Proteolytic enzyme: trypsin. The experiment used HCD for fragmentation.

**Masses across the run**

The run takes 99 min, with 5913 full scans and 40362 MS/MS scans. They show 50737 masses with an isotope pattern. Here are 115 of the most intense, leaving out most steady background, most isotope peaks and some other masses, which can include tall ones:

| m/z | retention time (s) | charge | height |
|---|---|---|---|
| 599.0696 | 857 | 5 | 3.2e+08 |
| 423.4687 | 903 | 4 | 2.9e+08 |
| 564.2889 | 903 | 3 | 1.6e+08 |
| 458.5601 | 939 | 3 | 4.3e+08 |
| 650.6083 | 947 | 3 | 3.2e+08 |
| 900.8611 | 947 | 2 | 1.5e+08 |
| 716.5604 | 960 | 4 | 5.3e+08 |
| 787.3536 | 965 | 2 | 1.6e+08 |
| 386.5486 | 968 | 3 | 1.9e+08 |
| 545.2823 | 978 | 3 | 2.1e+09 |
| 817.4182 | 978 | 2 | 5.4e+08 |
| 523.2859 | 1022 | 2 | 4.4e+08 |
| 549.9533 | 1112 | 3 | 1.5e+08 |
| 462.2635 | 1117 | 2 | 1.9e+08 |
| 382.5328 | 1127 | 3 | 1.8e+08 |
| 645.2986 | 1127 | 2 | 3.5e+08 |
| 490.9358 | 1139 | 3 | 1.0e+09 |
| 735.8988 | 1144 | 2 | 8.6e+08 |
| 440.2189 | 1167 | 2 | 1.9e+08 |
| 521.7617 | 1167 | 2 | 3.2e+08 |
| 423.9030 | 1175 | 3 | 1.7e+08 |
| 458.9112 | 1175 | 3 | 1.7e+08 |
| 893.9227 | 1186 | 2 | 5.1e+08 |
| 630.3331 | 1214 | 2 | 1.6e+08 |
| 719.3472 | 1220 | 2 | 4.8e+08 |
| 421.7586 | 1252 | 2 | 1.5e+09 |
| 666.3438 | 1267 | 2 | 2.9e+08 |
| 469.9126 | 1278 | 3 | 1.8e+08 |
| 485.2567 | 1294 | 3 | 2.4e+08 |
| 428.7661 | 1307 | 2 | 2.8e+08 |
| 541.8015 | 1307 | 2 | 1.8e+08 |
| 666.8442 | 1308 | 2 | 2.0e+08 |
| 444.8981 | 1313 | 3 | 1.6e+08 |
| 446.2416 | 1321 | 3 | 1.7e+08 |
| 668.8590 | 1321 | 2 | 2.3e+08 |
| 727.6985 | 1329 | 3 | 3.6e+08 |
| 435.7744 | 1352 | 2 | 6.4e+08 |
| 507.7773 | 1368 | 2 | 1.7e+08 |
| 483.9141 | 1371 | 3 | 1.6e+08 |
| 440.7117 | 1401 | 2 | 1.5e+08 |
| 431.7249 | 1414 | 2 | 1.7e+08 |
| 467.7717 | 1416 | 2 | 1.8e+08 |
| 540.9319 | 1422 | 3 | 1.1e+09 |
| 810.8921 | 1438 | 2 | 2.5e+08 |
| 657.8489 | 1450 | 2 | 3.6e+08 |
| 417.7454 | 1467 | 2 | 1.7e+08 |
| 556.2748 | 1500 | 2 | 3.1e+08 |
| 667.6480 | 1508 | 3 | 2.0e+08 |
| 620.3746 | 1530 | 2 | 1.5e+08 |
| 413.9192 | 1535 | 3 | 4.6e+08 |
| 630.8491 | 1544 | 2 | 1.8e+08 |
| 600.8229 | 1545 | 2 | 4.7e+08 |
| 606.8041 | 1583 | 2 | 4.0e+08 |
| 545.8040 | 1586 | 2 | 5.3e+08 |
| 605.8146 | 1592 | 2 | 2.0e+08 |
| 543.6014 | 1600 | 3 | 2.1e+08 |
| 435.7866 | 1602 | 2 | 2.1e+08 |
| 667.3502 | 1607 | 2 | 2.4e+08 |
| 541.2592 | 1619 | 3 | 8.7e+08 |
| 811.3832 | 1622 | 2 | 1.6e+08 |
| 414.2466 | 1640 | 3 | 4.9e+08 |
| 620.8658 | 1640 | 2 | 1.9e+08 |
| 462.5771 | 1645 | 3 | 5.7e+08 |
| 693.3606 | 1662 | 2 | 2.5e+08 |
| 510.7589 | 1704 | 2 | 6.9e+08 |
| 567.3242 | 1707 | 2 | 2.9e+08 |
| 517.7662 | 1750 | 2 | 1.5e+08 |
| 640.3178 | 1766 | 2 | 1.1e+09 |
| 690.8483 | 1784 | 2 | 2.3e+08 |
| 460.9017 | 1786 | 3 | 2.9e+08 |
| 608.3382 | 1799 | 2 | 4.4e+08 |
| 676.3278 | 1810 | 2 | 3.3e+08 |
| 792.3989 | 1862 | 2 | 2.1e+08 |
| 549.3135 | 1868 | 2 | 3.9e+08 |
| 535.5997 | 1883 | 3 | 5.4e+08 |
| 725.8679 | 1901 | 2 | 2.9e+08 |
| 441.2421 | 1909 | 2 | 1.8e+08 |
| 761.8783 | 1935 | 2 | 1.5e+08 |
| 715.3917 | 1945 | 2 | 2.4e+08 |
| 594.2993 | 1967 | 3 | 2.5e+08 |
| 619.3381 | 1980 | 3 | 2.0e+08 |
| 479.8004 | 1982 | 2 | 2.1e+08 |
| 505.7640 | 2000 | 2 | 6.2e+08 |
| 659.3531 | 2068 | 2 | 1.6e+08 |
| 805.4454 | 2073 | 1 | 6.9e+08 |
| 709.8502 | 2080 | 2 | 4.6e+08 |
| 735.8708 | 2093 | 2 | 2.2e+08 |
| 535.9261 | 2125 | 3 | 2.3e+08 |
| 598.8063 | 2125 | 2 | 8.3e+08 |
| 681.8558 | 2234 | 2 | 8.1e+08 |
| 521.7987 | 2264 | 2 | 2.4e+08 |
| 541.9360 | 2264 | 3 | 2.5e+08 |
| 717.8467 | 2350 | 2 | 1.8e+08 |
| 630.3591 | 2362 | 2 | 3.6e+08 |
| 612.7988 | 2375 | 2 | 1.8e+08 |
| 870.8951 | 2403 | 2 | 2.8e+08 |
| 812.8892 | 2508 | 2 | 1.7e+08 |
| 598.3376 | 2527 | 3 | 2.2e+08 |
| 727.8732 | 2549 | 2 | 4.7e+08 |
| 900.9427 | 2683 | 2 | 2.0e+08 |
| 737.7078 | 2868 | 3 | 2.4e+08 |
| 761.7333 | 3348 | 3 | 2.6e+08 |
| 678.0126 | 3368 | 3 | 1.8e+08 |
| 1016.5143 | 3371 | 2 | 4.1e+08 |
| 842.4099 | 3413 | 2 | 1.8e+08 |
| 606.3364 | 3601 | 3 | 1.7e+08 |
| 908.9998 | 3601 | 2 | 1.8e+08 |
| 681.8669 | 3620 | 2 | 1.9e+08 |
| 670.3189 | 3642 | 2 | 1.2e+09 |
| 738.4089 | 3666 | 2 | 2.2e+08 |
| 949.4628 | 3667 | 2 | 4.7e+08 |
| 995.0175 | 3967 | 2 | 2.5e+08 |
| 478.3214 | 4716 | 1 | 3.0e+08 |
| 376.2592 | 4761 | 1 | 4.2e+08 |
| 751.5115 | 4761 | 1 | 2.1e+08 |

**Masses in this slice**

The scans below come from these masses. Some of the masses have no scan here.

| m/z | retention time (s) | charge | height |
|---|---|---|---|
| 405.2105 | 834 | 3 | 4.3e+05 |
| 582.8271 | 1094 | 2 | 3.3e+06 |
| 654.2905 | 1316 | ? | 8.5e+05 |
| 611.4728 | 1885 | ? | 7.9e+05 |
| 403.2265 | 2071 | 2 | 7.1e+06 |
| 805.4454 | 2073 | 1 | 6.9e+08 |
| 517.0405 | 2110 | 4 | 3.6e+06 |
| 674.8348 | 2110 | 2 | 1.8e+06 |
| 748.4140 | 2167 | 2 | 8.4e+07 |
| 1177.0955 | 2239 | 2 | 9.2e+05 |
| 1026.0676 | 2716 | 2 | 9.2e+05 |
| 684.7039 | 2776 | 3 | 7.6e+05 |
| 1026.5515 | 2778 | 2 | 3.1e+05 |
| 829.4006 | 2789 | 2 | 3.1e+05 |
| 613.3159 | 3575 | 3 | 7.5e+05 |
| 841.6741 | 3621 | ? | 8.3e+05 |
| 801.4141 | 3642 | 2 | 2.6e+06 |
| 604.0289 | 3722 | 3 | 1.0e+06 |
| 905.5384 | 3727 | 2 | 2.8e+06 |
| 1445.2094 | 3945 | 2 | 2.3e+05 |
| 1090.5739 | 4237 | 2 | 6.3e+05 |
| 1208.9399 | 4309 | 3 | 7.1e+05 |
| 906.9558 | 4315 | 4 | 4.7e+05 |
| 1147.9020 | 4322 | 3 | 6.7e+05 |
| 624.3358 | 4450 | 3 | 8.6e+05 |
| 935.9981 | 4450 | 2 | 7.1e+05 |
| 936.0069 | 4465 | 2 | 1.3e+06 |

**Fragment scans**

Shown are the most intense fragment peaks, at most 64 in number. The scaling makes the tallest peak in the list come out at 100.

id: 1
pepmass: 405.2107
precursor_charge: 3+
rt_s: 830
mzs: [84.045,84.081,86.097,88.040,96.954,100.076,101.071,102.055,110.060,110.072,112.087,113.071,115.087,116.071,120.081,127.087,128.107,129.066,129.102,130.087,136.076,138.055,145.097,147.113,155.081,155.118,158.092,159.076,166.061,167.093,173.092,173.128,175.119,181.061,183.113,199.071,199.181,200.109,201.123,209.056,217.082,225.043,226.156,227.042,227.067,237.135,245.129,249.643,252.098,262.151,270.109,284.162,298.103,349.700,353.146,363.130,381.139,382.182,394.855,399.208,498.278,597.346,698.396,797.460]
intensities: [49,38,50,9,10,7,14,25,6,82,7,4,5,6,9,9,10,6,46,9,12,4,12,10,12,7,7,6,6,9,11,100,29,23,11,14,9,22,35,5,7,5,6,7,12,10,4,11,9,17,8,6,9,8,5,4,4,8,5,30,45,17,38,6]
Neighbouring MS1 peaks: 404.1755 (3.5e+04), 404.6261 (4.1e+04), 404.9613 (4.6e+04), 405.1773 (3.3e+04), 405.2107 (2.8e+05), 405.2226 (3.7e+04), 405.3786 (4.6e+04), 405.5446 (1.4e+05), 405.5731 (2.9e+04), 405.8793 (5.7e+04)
Annotated peaks: {"y1 +R": 175.119, "y2 +S": 262.151, "y3 +H": 399.208, "y3^2+": 200.109, "y4 +V": 498.278, "y4^2+": 249.643, "y5 +V": 597.346, "y6 +T": 698.396, "y6^2+": 349.700, "y7 +V": 797.460, "y1-NH3": 158.092, "y3-NH3": 382.182, "b2-H2O": 227.067, "b3-H2O": 298.103, "a1": 102.055, "a2": 217.082, "imm E-H2O": 84.045, "imm D": 88.040, "imm H": 110.072, "imm R-NH3": 112.087}
Best match: EDATVTVVHSR
Confidence: 99%

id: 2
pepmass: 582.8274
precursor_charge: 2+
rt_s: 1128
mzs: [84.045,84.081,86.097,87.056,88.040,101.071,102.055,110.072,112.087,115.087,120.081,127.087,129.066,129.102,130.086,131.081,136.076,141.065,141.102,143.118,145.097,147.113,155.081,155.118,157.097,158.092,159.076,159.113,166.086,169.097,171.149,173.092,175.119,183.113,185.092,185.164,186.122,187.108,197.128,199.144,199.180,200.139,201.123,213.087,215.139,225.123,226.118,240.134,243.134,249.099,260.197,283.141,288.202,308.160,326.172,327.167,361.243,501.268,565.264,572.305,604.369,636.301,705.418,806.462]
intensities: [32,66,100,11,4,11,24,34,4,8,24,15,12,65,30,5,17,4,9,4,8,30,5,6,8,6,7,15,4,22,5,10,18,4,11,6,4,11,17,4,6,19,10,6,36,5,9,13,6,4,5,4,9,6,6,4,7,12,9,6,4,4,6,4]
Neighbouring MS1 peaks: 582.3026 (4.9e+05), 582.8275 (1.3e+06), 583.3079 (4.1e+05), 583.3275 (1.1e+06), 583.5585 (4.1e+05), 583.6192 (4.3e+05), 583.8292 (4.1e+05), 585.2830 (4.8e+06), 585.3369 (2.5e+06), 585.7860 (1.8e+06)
Annotated peaks: {"y1 +K": 147.113, "y2 +L": 260.197, "y3 +T": 361.243, "y6 +GSV": 604.369, "y7 +T": 705.418, "y8 +T": 806.462, "b2 +VS": 187.108, "y1-H2O": 129.102, "y1-NH3": 130.086, "b2-H2O": 169.097, "b3-H2O": 240.134, "a2": 159.113, "imm K-NH3": 84.081, "imm L/I": 86.097}
Best match: VSATTTGSVTLK
Confidence: 99%

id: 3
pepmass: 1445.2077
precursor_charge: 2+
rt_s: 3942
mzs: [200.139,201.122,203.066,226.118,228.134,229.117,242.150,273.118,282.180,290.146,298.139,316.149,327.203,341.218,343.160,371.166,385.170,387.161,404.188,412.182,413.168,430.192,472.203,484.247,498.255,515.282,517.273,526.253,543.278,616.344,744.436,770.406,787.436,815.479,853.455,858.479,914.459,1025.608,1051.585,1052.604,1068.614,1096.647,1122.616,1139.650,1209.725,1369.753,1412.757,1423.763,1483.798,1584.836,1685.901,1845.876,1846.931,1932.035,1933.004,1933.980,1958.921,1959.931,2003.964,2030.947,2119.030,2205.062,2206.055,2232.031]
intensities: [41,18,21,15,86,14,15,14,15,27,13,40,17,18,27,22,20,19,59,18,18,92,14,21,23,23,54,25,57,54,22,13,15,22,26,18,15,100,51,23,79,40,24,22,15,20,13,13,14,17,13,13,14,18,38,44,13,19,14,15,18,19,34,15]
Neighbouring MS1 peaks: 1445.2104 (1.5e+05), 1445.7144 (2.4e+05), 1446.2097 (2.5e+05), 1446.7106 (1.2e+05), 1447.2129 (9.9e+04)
Annotated peaks: -
Best match: no peptide assigned

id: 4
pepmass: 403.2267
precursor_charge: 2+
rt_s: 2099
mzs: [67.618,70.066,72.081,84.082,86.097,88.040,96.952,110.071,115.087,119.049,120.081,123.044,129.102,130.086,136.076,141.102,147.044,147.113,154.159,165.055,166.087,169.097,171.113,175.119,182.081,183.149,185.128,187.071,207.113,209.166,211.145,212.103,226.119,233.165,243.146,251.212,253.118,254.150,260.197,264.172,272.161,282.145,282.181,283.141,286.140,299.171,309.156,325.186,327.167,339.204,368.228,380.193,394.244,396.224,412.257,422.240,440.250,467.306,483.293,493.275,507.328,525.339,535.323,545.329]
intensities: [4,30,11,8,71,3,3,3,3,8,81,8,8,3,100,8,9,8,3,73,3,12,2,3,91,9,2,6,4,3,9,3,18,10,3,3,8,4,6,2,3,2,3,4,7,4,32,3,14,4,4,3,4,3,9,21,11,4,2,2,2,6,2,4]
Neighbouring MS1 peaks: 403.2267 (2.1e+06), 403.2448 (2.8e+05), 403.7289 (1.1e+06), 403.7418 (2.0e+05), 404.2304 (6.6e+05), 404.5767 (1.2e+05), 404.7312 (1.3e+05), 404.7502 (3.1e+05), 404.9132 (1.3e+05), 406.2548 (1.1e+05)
Annotated peaks: {"y1 +Y": 182.081, "y2 +A": 253.118, "b2 +LP": 211.145, "b3 +A": 282.181, "b4 +G": 339.204, "b5 +T": 440.250, "b3-H2O": 264.172, "b5-H2O": 422.240, "b6-H2O": 535.323, "a2": 183.149, "a5": 412.257, "internal PA-CO": 141.102, "internal PA": 169.097, "internal IA": 185.128, "internal PAG": 226.119, "internal GTI-H2O": 254.150, "internal GTI": 272.161, "internal PAGT": 327.167, "imm P": 70.066, "imm L/I": 86.097, "imm Y": 136.076}
Best match: LPAGTIAY
Confidence: 99%

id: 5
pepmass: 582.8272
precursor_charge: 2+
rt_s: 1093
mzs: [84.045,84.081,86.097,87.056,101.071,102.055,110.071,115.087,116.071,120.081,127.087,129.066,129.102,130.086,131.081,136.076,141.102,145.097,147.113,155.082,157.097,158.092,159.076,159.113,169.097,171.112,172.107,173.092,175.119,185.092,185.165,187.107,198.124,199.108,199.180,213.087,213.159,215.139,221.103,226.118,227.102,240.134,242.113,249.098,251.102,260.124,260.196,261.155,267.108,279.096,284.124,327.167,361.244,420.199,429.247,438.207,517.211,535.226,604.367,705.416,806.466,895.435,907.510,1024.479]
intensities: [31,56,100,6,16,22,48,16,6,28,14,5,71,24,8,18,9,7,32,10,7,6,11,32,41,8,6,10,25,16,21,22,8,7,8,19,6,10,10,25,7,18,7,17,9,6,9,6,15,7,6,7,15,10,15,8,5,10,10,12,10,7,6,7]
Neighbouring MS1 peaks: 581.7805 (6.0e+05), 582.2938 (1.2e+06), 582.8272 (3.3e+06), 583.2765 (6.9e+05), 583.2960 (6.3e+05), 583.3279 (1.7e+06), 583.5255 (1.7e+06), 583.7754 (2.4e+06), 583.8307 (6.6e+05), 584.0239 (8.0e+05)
The same precursor as scan 2. Recurring here: scan 2's b2, y1, y2, y3, y6, y7 and y8.
Annotated peaks: {"y1 +K": 147.113, "y2 +L": 260.196, "y3 +T": 361.244, "y6 +GSV": 604.367, "y7 +T": 705.416, "y8 +T": 806.466, "y9 +T": 907.510, "b2 +VS": 187.107, "y1-H2O": 129.102, "y1-NH3": 130.086, "b2-H2O": 169.097, "b3-H2O": 240.134, "a2": 159.113, "internal SAT-H2O": 242.113, "internal SAT": 260.124, "imm K-NH3": 84.081, "imm L/I": 86.097}
Best match: VSATTTGSVTLK
Confidence: 99%

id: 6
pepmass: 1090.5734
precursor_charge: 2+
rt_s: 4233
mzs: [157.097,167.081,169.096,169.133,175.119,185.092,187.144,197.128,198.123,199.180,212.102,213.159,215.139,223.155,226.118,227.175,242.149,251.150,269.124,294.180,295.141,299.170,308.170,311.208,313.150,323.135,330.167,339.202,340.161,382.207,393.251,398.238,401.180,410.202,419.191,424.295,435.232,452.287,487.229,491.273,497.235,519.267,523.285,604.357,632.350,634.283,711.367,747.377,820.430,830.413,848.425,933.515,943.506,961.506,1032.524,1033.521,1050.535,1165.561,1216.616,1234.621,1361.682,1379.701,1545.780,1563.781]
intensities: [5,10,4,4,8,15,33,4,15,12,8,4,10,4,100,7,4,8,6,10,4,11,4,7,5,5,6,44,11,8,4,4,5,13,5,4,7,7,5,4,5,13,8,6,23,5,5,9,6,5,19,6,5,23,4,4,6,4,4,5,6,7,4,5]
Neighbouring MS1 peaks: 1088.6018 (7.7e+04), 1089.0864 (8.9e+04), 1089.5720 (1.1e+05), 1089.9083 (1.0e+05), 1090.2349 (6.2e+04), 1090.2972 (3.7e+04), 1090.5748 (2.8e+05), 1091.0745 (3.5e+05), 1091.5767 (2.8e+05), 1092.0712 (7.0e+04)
Annotated peaks: {"b2 +TI": 215.139, "b3 +D": 330.167, "b7": 711.367, "b8 +H": 848.425, "b9 +L": 961.506, "b13": 1379.701, "b15 +PS": 1563.781, "b2-H2O": 197.128, "b8-H2O": 830.413, "b9-H2O": 943.506, "b13-H2O": 1361.682, "b15-H2O": 1545.780, "a2": 187.144, "a8": 820.430, "a9": 933.515, "internal PNG": 269.124, "internal SPQ-H2O": 295.141, "internal GLH": 308.170, "internal SPQ": 313.150, "internal PQL": 339.202, "internal PNGL": 382.207, "internal PSPQ": 410.202, "internal PSFS": 419.191, "internal HLPS": 435.232, "internal PQLI": 452.287, "internal PNGLH": 519.267, "internal PSPQL": 523.285, "internal PNGLHL": 632.350}
Best match: TIDPNGLHLPSFSPSPQLIF
Confidence: 90%

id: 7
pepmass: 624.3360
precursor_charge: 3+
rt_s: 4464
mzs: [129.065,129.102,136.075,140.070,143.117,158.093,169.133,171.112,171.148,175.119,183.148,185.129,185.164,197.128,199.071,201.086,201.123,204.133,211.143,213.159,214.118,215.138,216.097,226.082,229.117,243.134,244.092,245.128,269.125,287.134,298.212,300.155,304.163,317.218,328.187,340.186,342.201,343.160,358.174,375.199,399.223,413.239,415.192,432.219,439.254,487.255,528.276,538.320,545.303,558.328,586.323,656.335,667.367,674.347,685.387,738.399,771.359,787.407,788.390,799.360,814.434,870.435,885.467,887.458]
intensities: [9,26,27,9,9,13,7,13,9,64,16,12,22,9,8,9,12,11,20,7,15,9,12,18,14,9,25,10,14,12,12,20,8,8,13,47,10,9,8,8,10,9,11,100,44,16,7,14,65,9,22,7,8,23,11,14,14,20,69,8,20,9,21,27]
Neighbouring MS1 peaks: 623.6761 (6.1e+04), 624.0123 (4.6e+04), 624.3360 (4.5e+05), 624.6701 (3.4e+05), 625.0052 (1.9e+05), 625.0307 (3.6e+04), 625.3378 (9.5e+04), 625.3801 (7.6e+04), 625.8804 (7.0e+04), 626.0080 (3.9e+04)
Annotated peaks: {"y1 +R": 175.119, "y2 +E": 304.163, "y3 +A": 375.199, "y4 +G": 432.219, "y5 +I": 545.303, "y6 +E": 674.347, "y7 +N": 788.390, "y8 +V": 887.458, "b2 +FP": 245.128, "b4 +LE": 487.255, "b5 +V": 586.323, "b6 +V": 685.387, "b7 +E": 814.434, "b8 +A": 885.467, "y1-NH3": 158.093, "y2-NH3": 287.134, "y3-NH3": 358.174, "y4-NH3": 415.192, "y5-NH3": 528.276, "y6-H2O": 656.335, "y7-NH3": 771.359, "y8-NH3": 870.435, "a5": 558.328, "internal GA": 129.065, "internal AV-CO": 143.117, "internal AV": 171.112, "internal PL-CO": 183.148, "internal EA": 201.086, "internal EV-CO": 201.123, "internal PL": 211.143, "internal VN": 214.118, "internal LE-CO": 215.138, "internal NE-CO": 216.097, "internal NE-H2O": 226.082, "internal EV": 229.117, "internal LE": 243.134, "internal NE": 244.092, "internal VEA": 300.155, "internal EVV": 328.187, "internal PLE": 340.186, "internal LEV": 342.201, "internal VNE": 343.160, "internal VVEA": 399.223, "internal PLEV": 439.254, "internal PLEVV": 538.320, "internal PLEVVE": 667.367}
Best match: FPLEVVEAVVNEIGAER
Confidence: 99%

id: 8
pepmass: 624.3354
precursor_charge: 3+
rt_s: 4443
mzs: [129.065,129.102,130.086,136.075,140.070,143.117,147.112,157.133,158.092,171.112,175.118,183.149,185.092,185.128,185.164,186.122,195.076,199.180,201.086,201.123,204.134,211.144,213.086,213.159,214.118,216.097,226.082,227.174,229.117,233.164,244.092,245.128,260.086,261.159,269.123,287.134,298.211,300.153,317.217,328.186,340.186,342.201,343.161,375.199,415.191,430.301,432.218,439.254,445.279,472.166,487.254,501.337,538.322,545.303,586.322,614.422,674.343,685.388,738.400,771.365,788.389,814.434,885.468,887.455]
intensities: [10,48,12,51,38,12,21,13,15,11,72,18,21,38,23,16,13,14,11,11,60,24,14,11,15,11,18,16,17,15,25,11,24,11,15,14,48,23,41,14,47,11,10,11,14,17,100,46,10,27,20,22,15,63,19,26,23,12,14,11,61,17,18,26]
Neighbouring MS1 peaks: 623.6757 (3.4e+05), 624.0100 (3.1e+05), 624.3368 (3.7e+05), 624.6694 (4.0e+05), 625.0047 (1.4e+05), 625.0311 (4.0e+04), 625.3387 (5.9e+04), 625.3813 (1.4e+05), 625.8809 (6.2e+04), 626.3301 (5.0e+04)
Same precursor as scan 7 and at about the same time. Shared peaks include that scan's b8, y1, y3, y4, y5, y6, y7 and y8.
Annotated peaks: {"y1 +R": 175.118, "y3 +AE": 375.199, "y4 +G": 432.218, "y5 +I": 545.303, "y6 +E": 674.343, "y7 +N": 788.389, "y8 +V": 887.455, "b2 +FP": 245.128, "b4 +LE": 487.254, "b5 +V": 586.322, "b6 +V": 685.388, "b7 +E": 814.434, "b8 +A": 885.468, "y1-NH3": 158.092, "y2-NH3": 287.134, "y4-NH3": 415.191, "y7-NH3": 771.365, "internal VEA": 300.153, "internal EVV": 328.186, "internal PLE": 340.186, "internal LEV": 342.201, "internal VNE": 343.161, "internal PLEV": 439.254, "internal PLEVV": 538.322}
Best match: FPLEVVEAVVNEIGAER
Confidence: 99%

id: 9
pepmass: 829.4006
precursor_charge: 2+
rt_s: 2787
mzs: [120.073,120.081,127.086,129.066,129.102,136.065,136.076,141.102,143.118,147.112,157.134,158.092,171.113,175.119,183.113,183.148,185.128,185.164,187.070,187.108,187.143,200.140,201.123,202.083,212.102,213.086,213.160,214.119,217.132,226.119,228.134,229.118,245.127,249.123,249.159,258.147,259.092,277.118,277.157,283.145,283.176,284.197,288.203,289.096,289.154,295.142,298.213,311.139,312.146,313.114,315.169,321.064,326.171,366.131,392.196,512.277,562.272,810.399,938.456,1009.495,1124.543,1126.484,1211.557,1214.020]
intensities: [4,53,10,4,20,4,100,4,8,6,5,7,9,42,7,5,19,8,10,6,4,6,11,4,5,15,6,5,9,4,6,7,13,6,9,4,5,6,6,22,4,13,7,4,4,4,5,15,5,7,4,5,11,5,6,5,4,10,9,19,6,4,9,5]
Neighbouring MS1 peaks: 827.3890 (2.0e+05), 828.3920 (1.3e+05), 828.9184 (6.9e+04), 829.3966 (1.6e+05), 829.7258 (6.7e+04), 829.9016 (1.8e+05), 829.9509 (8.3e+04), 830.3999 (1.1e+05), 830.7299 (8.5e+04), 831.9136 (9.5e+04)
Annotated peaks: {"y1 +R": 175.119, "y4 +C[Carbamidomethyl]QV": 562.272, "y6 +FT": 810.399, "y8 +GA": 938.456, "y9 +A": 1009.495, "y11 +SD": 1211.557, "b2 +LG": 171.113, "b3 +I": 284.197, "y1-NH3": 158.092, "a2": 143.118, "internal AG": 129.066, "internal DA": 187.070, "internal QV-CO": 200.140, "internal QV": 228.134, "internal FT": 249.123, "internal IY-CO": 249.159, "internal IY": 277.157, "internal C[Carbamidomethyl]Q": 289.096, "internal YSD": 366.131, "imm F": 120.081, "imm Y": 136.076}
Best match: LGIYSDAGAFTC[Carbamidomethyl]QVR
Confidence: 99%

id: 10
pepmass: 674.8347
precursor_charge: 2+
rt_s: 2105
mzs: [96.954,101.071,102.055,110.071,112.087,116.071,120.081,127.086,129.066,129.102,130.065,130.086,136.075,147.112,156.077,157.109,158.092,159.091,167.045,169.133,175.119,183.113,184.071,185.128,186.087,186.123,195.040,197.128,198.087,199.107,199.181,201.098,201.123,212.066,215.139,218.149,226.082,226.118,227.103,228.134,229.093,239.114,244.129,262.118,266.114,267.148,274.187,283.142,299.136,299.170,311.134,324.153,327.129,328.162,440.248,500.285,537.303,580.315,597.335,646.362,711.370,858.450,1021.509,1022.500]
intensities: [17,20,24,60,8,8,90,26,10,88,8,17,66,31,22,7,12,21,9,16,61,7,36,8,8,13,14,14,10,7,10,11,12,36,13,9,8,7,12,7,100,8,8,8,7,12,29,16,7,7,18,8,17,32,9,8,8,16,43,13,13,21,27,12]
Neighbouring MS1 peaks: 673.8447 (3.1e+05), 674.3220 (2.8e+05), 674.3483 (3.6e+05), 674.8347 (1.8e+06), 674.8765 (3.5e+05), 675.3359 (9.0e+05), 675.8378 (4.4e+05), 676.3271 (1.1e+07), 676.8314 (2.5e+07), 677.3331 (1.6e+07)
Annotated peaks: {"y1 +R": 175.119, "y2 +V": 274.187, "y4 +PE": 500.285, "y5 +P": 597.335, "y5^2+": 299.170, "y7 +FN": 858.450, "y8 +Y": 1021.509, "b2 +NN": 229.093, "b3 +V": 328.162, "y1-H2O": 157.109, "y1-NH3": 158.092, "b2-NH3": 212.066, "b3-NH3": 311.134, "a2": 201.098, "internal PE-CO": 199.107, "internal PE": 227.103, "internal FN": 262.118, "internal PPE": 324.153, "imm E": 102.055, "imm R-NH3": 112.087, "imm F": 120.081, "imm Y": 136.075}
Best match: NNVYFNPPEVR
Confidence: 99%

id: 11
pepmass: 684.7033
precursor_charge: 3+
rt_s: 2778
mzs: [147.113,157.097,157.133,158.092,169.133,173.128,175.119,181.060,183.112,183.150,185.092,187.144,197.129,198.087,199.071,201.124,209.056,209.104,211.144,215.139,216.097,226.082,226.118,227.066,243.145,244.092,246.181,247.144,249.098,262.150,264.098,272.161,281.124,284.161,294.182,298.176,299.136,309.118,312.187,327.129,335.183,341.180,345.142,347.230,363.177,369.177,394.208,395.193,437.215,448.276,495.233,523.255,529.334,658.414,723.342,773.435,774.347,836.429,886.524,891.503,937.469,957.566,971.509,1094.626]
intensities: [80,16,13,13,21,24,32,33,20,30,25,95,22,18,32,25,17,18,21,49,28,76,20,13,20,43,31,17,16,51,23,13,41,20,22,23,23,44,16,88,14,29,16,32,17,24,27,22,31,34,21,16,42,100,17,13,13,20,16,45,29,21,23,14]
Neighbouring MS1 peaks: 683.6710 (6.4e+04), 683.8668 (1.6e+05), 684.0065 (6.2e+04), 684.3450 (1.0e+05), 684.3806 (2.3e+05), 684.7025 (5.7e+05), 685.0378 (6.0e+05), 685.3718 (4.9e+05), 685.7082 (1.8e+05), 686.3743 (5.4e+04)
Annotated peaks: {"y1 +K": 147.113, "y2 +V": 246.181, "y3 +T": 347.230, "y4 +T": 448.276, "y6 +PL": 658.414, "y7 +D": 773.435, "y8 +L": 886.524, "y9 +A": 957.566, "y10 +H": 1094.626, "b2 +EN": 244.092, "b3 +T": 345.142, "b2-H2O": 226.082, "b2-NH3": 227.066, "b3-H2O": 327.129, "a2": 216.097, "internal TLG": 272.161, "internal HALD": 437.215}
Best match: ENTLTLGTQHALDPLTTVK
Confidence: 99%

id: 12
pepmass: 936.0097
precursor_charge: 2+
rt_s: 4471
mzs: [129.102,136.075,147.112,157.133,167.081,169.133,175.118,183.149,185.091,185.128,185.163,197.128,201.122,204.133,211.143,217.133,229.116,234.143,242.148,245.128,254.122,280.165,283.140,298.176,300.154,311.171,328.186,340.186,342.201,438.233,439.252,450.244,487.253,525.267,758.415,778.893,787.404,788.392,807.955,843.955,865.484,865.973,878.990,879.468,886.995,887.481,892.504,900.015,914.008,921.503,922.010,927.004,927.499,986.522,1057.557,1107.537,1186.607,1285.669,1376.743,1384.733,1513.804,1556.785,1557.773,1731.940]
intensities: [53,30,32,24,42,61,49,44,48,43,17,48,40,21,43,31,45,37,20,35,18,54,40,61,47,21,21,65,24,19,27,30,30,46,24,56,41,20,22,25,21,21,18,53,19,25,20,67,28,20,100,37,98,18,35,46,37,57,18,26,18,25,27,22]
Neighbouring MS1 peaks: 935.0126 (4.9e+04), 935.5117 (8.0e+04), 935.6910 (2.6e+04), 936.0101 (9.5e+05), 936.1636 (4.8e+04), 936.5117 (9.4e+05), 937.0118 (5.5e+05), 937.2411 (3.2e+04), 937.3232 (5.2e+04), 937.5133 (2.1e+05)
Same neutral mass as scan 7, in a different charge state and at about the same time. Shared peaks include scan 7's b2, b4, y1 and y7.
Annotated peaks: {"y1 +R": 175.118, "y7": 788.392, "y9 +VV": 986.522, "y10 +A": 1057.557, "y11 +E": 1186.607, "y12 +V": 1285.669, "y13 +V": 1384.733, "b2 +FP": 245.128, "b4 +LE": 487.253, "a2": 217.133, "internal IGA": 242.148, "internal VEA": 300.154, "internal EVV": 328.186, "internal PLE": 340.186, "internal LEV": 342.201, "internal PLEV": 439.252}
Best match: FPLEVVEAVVNEIGAER
Confidence: 90%

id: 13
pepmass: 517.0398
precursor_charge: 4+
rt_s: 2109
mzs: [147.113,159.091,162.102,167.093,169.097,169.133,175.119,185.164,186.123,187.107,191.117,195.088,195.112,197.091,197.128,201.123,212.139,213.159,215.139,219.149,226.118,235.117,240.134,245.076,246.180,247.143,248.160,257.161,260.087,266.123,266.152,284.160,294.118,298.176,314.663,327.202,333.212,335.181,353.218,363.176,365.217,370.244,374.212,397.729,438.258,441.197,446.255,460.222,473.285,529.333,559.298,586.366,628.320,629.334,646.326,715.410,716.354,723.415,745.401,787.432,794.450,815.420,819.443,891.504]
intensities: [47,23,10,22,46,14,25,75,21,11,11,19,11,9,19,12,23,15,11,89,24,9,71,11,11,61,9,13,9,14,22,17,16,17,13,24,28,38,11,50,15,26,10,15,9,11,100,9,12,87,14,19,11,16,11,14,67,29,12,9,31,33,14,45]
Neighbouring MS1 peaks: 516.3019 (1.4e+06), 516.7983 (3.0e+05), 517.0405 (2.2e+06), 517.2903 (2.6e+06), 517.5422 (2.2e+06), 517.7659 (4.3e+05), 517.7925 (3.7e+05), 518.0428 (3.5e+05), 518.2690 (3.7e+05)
Annotated peaks: {"y1 +K": 147.113, "y2 +V": 246.180, "y3 +S": 333.212, "y5 +PV": 529.333, "y7 +GH": 723.415, "y8 +A": 794.450, "y8^2+": 397.729, "y9 +P": 891.504, "y9^2+": 446.255, "b2 +[Carbamidomethyl]-AK": 257.161, "b3 +L": 370.244, "b7": 716.354, "b8 +V": 815.420, "b2-NH3": 240.134, "b3-NH3": 353.218, "a8": 787.432, "internal PAG": 226.118, "internal SGD": 260.087, "internal AGH": 266.123, "internal PVS": 284.160, "internal PAGH": 363.176, "internal PAGHPV": 559.298}
Best match: [Carbamidomethyl]-AKLSSGDVFVIPAGHPVSVK
Confidence: 60%
Alternatives: AK[Carbamidomethyl]LSSGDVFVIPAGHPVSVK (confidence 15%)
Localization is not certain.

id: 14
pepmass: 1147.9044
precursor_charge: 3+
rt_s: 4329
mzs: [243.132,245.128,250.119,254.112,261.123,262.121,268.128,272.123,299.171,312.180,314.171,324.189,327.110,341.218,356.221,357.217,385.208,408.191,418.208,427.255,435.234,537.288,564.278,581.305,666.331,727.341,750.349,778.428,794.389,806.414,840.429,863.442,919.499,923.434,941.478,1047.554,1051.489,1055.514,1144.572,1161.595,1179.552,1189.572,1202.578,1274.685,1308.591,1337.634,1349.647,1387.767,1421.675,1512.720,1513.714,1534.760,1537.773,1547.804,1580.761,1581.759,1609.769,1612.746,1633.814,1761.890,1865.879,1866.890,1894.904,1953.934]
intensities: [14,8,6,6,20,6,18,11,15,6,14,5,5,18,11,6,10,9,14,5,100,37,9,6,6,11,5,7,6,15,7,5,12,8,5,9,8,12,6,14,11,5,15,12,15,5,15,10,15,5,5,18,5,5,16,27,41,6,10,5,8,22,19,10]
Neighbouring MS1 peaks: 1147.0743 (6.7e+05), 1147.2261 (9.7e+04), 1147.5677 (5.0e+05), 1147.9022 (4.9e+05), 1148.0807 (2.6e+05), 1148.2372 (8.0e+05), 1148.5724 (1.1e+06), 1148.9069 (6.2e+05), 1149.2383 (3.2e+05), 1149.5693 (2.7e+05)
Annotated peaks: {"y3 +PYR": 435.234, "y4 +E": 564.278, "y5 +Y": 727.341, "y6 +L": 840.429, "y7 +T": 941.478, "y8 +N": 1055.514, "y9 +F": 1202.578, "y10 +F": 1349.647, "y11 +Y": 1512.720, "y12 +P": 1609.769, "y15 +PST": 1894.904, "b3 +INA": 299.171, "b7": 806.414, "b8 +I": 919.499, "b9 +Q": 1047.554, "b10 +N": 1161.595, "b10^2+": 581.305, "b11 +L": 1274.685, "b12 +L": 1387.767, "b13 +C[Carbamidomethyl]": 1547.804, "y3-NH3": 418.208, "y10-H2O^2+": 666.331, "y19-NH3^2+": 1189.572, "b10-NH3": 1144.572, "internal LE": 243.132, "internal PY": 261.123, "internal ALE": 314.171, "internal NLL": 341.218, "internal PYF": 408.191, "y11 M+1": 1513.714}
Best match: INALEQHIQNLLC[Carbamidomethyl]PSTPYFFNTLYEPYR
Confidence: 99%

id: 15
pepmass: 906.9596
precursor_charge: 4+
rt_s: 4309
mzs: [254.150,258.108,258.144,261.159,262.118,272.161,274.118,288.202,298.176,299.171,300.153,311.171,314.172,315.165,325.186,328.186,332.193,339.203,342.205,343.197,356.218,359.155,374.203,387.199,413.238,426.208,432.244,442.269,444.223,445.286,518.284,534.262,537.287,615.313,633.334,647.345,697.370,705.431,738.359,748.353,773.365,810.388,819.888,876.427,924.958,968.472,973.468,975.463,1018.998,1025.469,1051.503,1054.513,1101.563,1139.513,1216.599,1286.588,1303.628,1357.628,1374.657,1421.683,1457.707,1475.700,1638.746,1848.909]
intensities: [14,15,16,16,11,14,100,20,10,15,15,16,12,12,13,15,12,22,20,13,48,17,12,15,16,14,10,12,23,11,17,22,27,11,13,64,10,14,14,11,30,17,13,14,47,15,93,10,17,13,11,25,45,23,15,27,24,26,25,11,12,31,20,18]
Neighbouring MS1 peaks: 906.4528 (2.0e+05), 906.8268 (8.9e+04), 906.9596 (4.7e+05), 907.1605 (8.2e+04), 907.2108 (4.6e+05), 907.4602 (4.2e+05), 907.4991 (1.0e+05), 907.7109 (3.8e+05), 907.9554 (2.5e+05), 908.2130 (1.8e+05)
Annotated peaks: {"y5": 534.262, "y6 +I": 647.345, "y8 +ND": 876.427, "y9 +P": 973.468, "y10 +K": 1101.563, "y11 +D": 1216.599, "y12 +S": 1303.628, "y13 +A": 1374.657, "y14 +T": 1475.700, "y14^2+": 738.359, "y15^2+ +Y": 819.888, "y17 +PL": 1848.909, "y17^2+": 924.958, "y18^2+ +S": 968.472, "y19^2+ +T": 1018.998, "y20^2+ +A": 1054.513, "b2 +SW": 274.118, "b3 +L": 387.199, "b4 +G": 444.223, "y12-NH3": 1286.588, "y13-NH3": 1357.628, "y14-H2O": 1457.707, "b4-H2O": 426.208, "b7-H2O": 697.370, "internal ISA-H2O": 254.150, "internal EQ": 258.108, "internal GIS": 258.144, "internal ISA": 272.161, "internal SPL": 298.176, "internal SALA": 343.197, "internal TEQ": 359.155}
Best match: SWLGISALAFTEQIATSPLYTASDKPNDIGNSTR
Confidence: 99%

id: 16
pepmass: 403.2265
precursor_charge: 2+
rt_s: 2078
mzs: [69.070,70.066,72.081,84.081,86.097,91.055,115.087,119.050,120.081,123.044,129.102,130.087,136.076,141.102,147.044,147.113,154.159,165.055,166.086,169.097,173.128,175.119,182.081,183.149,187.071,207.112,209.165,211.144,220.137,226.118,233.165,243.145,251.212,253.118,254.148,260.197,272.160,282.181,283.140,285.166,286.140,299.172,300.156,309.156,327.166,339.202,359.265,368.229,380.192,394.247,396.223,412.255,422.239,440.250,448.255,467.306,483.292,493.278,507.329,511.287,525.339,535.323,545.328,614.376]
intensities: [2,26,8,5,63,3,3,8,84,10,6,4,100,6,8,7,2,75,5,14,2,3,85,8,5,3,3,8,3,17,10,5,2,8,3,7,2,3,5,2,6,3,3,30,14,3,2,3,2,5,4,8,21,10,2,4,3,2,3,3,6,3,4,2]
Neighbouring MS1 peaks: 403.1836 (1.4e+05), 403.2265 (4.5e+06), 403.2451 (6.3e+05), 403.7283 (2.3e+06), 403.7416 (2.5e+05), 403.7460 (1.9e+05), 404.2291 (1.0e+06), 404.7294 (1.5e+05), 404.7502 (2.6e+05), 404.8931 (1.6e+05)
Same precursor as scan 4 and at about the same time. Recurring here: that scan's b2, b3, b4, b5, y1 and y2.
Annotated peaks: {"y1 +Y": 182.081, "y2 +A": 253.118, "b2 +LP": 211.144, "b3 +A": 282.181, "b4 +G": 339.202, "b5 +T": 440.250, "b5-H2O": 422.239, "b6-H2O": 535.323, "a2": 183.149, "a5": 412.255, "internal PA-CO": 141.102, "internal PA": 169.097, "internal PAG": 226.118, "internal GTI-H2O": 254.148, "internal GTI": 272.160, "internal PAGT": 327.166, "internal PAGTIA": 511.287, "imm P": 70.066, "imm L/I": 86.097, "imm Y": 136.076}
Best match: LPAGTIAY
Confidence: 99%

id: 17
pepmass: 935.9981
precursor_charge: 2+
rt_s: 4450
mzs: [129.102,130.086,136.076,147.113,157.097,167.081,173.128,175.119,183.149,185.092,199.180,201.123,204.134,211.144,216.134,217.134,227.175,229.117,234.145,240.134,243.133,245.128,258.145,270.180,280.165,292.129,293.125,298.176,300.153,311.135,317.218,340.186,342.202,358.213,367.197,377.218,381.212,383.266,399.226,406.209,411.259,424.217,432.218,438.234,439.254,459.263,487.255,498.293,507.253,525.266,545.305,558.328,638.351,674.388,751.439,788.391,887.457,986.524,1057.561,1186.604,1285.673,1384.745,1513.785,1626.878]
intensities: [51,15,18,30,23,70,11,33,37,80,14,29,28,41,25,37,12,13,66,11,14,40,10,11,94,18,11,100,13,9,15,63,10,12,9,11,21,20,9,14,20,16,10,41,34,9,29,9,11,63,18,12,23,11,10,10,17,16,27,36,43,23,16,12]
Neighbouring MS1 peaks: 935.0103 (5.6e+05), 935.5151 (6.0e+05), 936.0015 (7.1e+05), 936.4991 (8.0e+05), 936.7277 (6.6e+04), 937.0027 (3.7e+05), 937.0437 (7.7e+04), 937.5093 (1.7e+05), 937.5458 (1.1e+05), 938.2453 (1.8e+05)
The same neutral mass as scan 8, at another charge and at about the same time. Recurring here: scan 8's b2, b4, y1, y4, y5, y7 and y8.
Annotated peaks: {"y1 +R": 175.119, "y4 +GAE": 432.218, "y5 +I": 545.305, "y7 +NE": 788.391, "y8 +V": 887.457, "y9 +V": 986.524, "y10 +A": 1057.561, "y11 +E": 1186.604, "y12 +V": 1285.673, "y13 +V": 1384.745, "y14 +E": 1513.785, "y15 +L": 1626.878, "b2 +FP": 245.128, "b3 +L": 358.213, "b4 +E": 487.255, "a2": 217.134, "a4": 459.263, "internal AVV": 270.180, "internal VEA": 300.153, "internal PLE": 340.186, "internal LEV": 342.202, "internal VVEA": 399.226, "internal PLEV": 439.254}
Best match: FPLEVVEAVVNEIGAER
Confidence: 99%

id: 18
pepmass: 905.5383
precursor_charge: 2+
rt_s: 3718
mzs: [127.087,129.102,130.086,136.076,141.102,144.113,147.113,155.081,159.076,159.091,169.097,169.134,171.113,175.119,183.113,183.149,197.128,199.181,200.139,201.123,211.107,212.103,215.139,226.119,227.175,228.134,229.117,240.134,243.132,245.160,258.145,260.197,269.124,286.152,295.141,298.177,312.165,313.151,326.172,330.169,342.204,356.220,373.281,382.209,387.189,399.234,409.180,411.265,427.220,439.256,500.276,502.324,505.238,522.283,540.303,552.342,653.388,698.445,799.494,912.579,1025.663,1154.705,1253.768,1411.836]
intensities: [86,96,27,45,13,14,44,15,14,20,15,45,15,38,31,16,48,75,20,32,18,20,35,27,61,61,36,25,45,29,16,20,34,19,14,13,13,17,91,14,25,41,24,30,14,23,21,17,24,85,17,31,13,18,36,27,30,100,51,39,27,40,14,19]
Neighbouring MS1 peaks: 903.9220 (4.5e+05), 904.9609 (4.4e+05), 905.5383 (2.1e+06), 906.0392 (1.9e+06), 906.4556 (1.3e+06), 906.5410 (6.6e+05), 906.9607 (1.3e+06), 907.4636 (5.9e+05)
Annotated peaks: {"y1 +K": 147.113, "y2 +I": 260.197, "y3 +L": 373.281, "y4 +E": 502.324, "y6 +PV": 698.445, "y7 +T": 799.494, "y8 +I": 912.579, "y9 +I": 1025.663, "y10 +E": 1154.705, "y11 +V": 1253.768, "y13 +GT": 1411.836, "b2 +IN": 228.134, "b3 +K[Carbamyl]": 399.234, "y1-H2O": 129.102, "y1-NH3": 130.086, "b2-NH3": 211.107, "b3-NH3": 382.209, "a2": 200.139, "internal GTV-H2O": 240.134, "internal GTV": 258.145, "internal TPV": 298.177, "internal PVE": 326.172, "internal TVE": 330.169, "internal VEI": 342.204, "internal EII": 356.220, "internal GTVE": 387.189, "internal TPVE": 427.220, "internal PVEL": 439.256, "internal PVELI": 552.342}
Best match: INK[Carbamyl]GTVEIITPVELIK
Confidence: 90%

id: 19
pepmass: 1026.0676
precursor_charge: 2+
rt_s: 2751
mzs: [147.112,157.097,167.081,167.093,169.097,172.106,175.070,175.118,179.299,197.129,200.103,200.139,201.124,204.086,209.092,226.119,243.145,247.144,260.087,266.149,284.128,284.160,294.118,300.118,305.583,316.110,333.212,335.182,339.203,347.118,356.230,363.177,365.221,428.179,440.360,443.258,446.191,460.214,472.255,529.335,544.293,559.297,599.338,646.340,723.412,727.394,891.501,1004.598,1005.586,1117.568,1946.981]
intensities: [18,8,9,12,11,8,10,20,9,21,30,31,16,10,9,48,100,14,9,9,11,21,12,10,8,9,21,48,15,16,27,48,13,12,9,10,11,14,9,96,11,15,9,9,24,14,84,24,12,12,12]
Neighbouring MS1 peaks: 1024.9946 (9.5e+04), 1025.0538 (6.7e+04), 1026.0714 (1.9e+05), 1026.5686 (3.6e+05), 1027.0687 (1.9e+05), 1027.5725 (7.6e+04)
Annotated peaks: {"y1 +K": 147.112, "y3 +SV": 333.212, "y5 +PV": 529.335, "y7 +GH": 723.412, "y9 +PA": 891.501, "y10 +I": 1004.598, "b2 +AK[Carbamyl]": 243.145, "b3 +L": 356.230, "b4 +S": 443.258, "b2-NH3": 226.119, "b3-NH3": 339.203, "internal PA": 169.097, "internal SS": 175.070, "internal PV": 197.129, "internal LS": 201.124, "internal VF": 247.144, "internal SGD": 260.087, "internal PVS-H2O": 266.149, "internal PVS": 284.160, "internal SSGD": 347.118, "internal PAGH": 363.177, "internal PAGHPV": 559.297}
Best match: AK[Carbamyl]LSSGDVFVIPAGHPVSVK
Confidence: 40%

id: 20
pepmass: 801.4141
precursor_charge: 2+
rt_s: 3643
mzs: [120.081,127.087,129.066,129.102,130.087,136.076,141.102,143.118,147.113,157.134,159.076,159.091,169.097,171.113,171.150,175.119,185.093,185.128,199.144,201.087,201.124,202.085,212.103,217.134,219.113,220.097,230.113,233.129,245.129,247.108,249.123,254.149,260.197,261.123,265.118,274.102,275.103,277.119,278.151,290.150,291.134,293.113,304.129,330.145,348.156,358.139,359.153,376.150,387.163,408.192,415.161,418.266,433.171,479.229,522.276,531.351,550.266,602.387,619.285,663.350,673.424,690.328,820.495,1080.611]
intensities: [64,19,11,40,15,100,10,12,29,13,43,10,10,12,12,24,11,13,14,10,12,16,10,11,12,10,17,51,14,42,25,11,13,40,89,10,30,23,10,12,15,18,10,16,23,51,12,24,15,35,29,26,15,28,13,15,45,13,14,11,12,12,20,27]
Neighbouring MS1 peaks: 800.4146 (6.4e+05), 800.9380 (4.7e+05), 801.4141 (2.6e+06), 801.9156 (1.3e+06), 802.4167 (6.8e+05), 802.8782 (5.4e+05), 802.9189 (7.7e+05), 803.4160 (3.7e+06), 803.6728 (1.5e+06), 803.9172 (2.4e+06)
Annotated peaks: {"y1 +K": 147.113, "y2 +L": 260.197, "y4 +SA": 418.266, "y5 +I": 531.351, "y6 +A": 602.387, "y7 +A": 673.424, "y8 +F": 820.495, "y10 +PY": 1080.611, "b2 +EY": 293.113, "y1-H2O": 129.102, "y1-NH3": 130.087, "b2-H2O": 275.103, "b3-H2O": 376.150, "b4-H2O": 433.171, "a2": 265.118, "internal TGA-H2O": 212.103, "internal TGA": 230.113, "internal FAA": 290.150, "internal PYF": 408.192, "internal APYF": 479.229, "internal PYFAA": 550.266, "internal PYFAAI": 663.350, "imm F": 120.081, "imm Y": 136.076}
Best match: EYTGAPYFAAISALK
Confidence: 99%

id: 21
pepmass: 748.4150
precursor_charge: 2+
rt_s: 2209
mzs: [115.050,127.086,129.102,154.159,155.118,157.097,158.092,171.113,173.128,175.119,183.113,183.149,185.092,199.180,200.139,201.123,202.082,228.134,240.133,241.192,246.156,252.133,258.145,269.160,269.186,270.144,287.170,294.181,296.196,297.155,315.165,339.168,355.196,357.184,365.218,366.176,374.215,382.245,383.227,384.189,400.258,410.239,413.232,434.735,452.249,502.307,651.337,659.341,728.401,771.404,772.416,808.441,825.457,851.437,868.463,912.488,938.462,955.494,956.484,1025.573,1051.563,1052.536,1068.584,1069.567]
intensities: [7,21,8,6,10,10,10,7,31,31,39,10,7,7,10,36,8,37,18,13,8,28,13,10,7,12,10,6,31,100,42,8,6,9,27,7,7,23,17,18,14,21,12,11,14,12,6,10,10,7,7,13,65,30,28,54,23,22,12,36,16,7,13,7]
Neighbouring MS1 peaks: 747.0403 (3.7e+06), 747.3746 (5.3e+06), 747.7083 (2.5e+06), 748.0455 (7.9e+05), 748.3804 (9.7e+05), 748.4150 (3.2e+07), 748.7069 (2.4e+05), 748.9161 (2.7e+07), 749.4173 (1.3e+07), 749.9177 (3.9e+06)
Annotated peaks: -
Best match: no reliable match

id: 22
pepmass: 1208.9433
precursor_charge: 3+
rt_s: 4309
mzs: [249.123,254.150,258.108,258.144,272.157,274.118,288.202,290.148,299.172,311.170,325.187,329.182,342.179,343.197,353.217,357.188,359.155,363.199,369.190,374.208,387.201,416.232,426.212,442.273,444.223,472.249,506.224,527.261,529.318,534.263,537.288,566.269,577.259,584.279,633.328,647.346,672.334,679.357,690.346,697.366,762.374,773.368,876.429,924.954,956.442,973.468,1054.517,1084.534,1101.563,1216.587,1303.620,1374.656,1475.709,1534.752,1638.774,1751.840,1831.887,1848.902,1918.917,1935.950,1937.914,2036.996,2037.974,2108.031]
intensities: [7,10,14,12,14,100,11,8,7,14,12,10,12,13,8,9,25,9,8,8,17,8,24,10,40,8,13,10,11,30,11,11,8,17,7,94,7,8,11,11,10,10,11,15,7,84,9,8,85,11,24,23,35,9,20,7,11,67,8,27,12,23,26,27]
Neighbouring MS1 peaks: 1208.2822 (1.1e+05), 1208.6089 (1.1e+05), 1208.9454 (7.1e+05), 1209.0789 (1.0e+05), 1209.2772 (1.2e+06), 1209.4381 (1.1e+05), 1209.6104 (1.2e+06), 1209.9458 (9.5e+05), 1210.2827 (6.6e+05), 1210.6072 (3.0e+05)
The same neutral mass as scan 15, in a different charge state and at about the same time. The peaks in common include that scan's y10, y11, y12, y13, y14, y17, y17^2+ and y20^2+.
Annotated peaks: {"y3 +STR": 363.199, "y5 +GN": 534.263, "y6 +I": 647.346, "y7 +D": 762.374, "y9 +PN": 973.468, "y10 +K": 1101.563, "y11 +D": 1216.587, "y12 +S": 1303.620, "y13 +A": 1374.656, "y14 +T": 1475.709, "y15 +Y": 1638.774, "y16 +L": 1751.840, "y17 +P": 1848.902, "y17^2+": 924.954, "y18 +S": 1935.950, "y19 +T": 2036.996, "y20 +A": 2108.031, "y20^2+": 1054.517, "y29^2+": 1534.752, "b2 +SW": 274.118, "b3 +L": 387.201, "b4 +G": 444.223, "y9-NH3": 956.442, "y10-NH3": 1084.534, "y17-NH3": 1831.887, "y18-NH3": 1918.917, "b3-H2O": 369.190, "b4-H2O": 426.212, "b7-H2O": 697.366, "a4": 416.232, "internal FT": 249.123, "internal EQ": 258.108, "internal GIS": 258.144, "internal GISA": 329.182, "internal SALA": 343.197, "internal WLG": 357.188, "internal TEQ": 359.155, "internal PLY": 374.208, "internal FTEQ": 506.224}
Best match: SWLGISALAFTEQIATSPLYTASDKPNDIGNSTR
Confidence: 99%

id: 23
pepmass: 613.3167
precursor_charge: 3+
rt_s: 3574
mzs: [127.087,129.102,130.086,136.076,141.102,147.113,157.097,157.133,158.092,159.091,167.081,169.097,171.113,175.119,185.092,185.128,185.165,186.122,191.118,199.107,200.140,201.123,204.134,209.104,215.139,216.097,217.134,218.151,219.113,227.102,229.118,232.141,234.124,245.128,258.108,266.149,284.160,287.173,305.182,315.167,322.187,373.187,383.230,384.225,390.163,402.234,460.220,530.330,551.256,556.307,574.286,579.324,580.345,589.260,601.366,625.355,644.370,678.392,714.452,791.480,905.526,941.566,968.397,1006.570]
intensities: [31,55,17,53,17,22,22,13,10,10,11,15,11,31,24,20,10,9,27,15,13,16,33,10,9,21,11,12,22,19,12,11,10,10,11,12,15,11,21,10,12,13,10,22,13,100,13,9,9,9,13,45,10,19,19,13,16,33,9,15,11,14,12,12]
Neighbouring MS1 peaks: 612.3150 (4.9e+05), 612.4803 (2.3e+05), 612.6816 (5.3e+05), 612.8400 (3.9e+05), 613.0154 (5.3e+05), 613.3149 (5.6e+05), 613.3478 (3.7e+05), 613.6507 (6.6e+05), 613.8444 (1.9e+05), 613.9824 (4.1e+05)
Annotated peaks: -
Best match: none found

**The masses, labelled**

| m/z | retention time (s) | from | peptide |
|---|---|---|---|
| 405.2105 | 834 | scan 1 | EDATVTVVHSR |
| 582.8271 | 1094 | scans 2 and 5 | VSATTTGSVTLK |
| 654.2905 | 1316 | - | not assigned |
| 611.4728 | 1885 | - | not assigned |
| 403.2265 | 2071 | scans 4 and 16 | LPAGTIAY |
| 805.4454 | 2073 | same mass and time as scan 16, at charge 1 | LPAGTIAY |
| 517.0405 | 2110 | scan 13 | [Carbamidomethyl]-AKLSSGDVFVIPAGHPVSVK (uncertain) |
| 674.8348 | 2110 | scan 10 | NNVYFNPPEVR |
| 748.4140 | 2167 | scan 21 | not assigned |
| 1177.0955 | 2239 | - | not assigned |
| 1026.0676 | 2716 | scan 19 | AK[Carbamyl]LSSGDVFVIPAGHPVSVK (only a guess) |
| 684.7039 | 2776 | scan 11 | ENTLTLGTQHALDPLTTVK |
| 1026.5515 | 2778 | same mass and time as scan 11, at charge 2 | ENTLTLGTQHALDPLTTVK |
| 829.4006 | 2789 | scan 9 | LGIYSDAGAFTC[Carbamidomethyl]QVR |
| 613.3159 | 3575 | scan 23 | not assigned |
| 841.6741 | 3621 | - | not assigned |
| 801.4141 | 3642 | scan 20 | EYTGAPYFAAISALK |
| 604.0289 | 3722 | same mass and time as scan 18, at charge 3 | INK[Carbamyl]GTVEIITPVELIK |
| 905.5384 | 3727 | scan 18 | INK[Carbamyl]GTVEIITPVELIK |
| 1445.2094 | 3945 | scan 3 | not assigned |
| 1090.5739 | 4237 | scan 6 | TIDPNGLHLPSFSPSPQLIF |
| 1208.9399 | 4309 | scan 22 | SWLGISALAFTEQIATSPLYTASDKPNDIGNSTR |
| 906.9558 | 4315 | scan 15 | SWLGISALAFTEQIATSPLYTASDKPNDIGNSTR |
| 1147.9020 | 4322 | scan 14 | INALEQHIQNLLC[Carbamidomethyl]PSTPYFFNTLYEPYR |
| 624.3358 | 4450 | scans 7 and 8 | FPLEVVEAVVNEIGAER |
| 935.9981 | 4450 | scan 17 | FPLEVVEAVVNEIGAER |
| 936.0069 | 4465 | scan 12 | FPLEVVEAVVNEIGAER |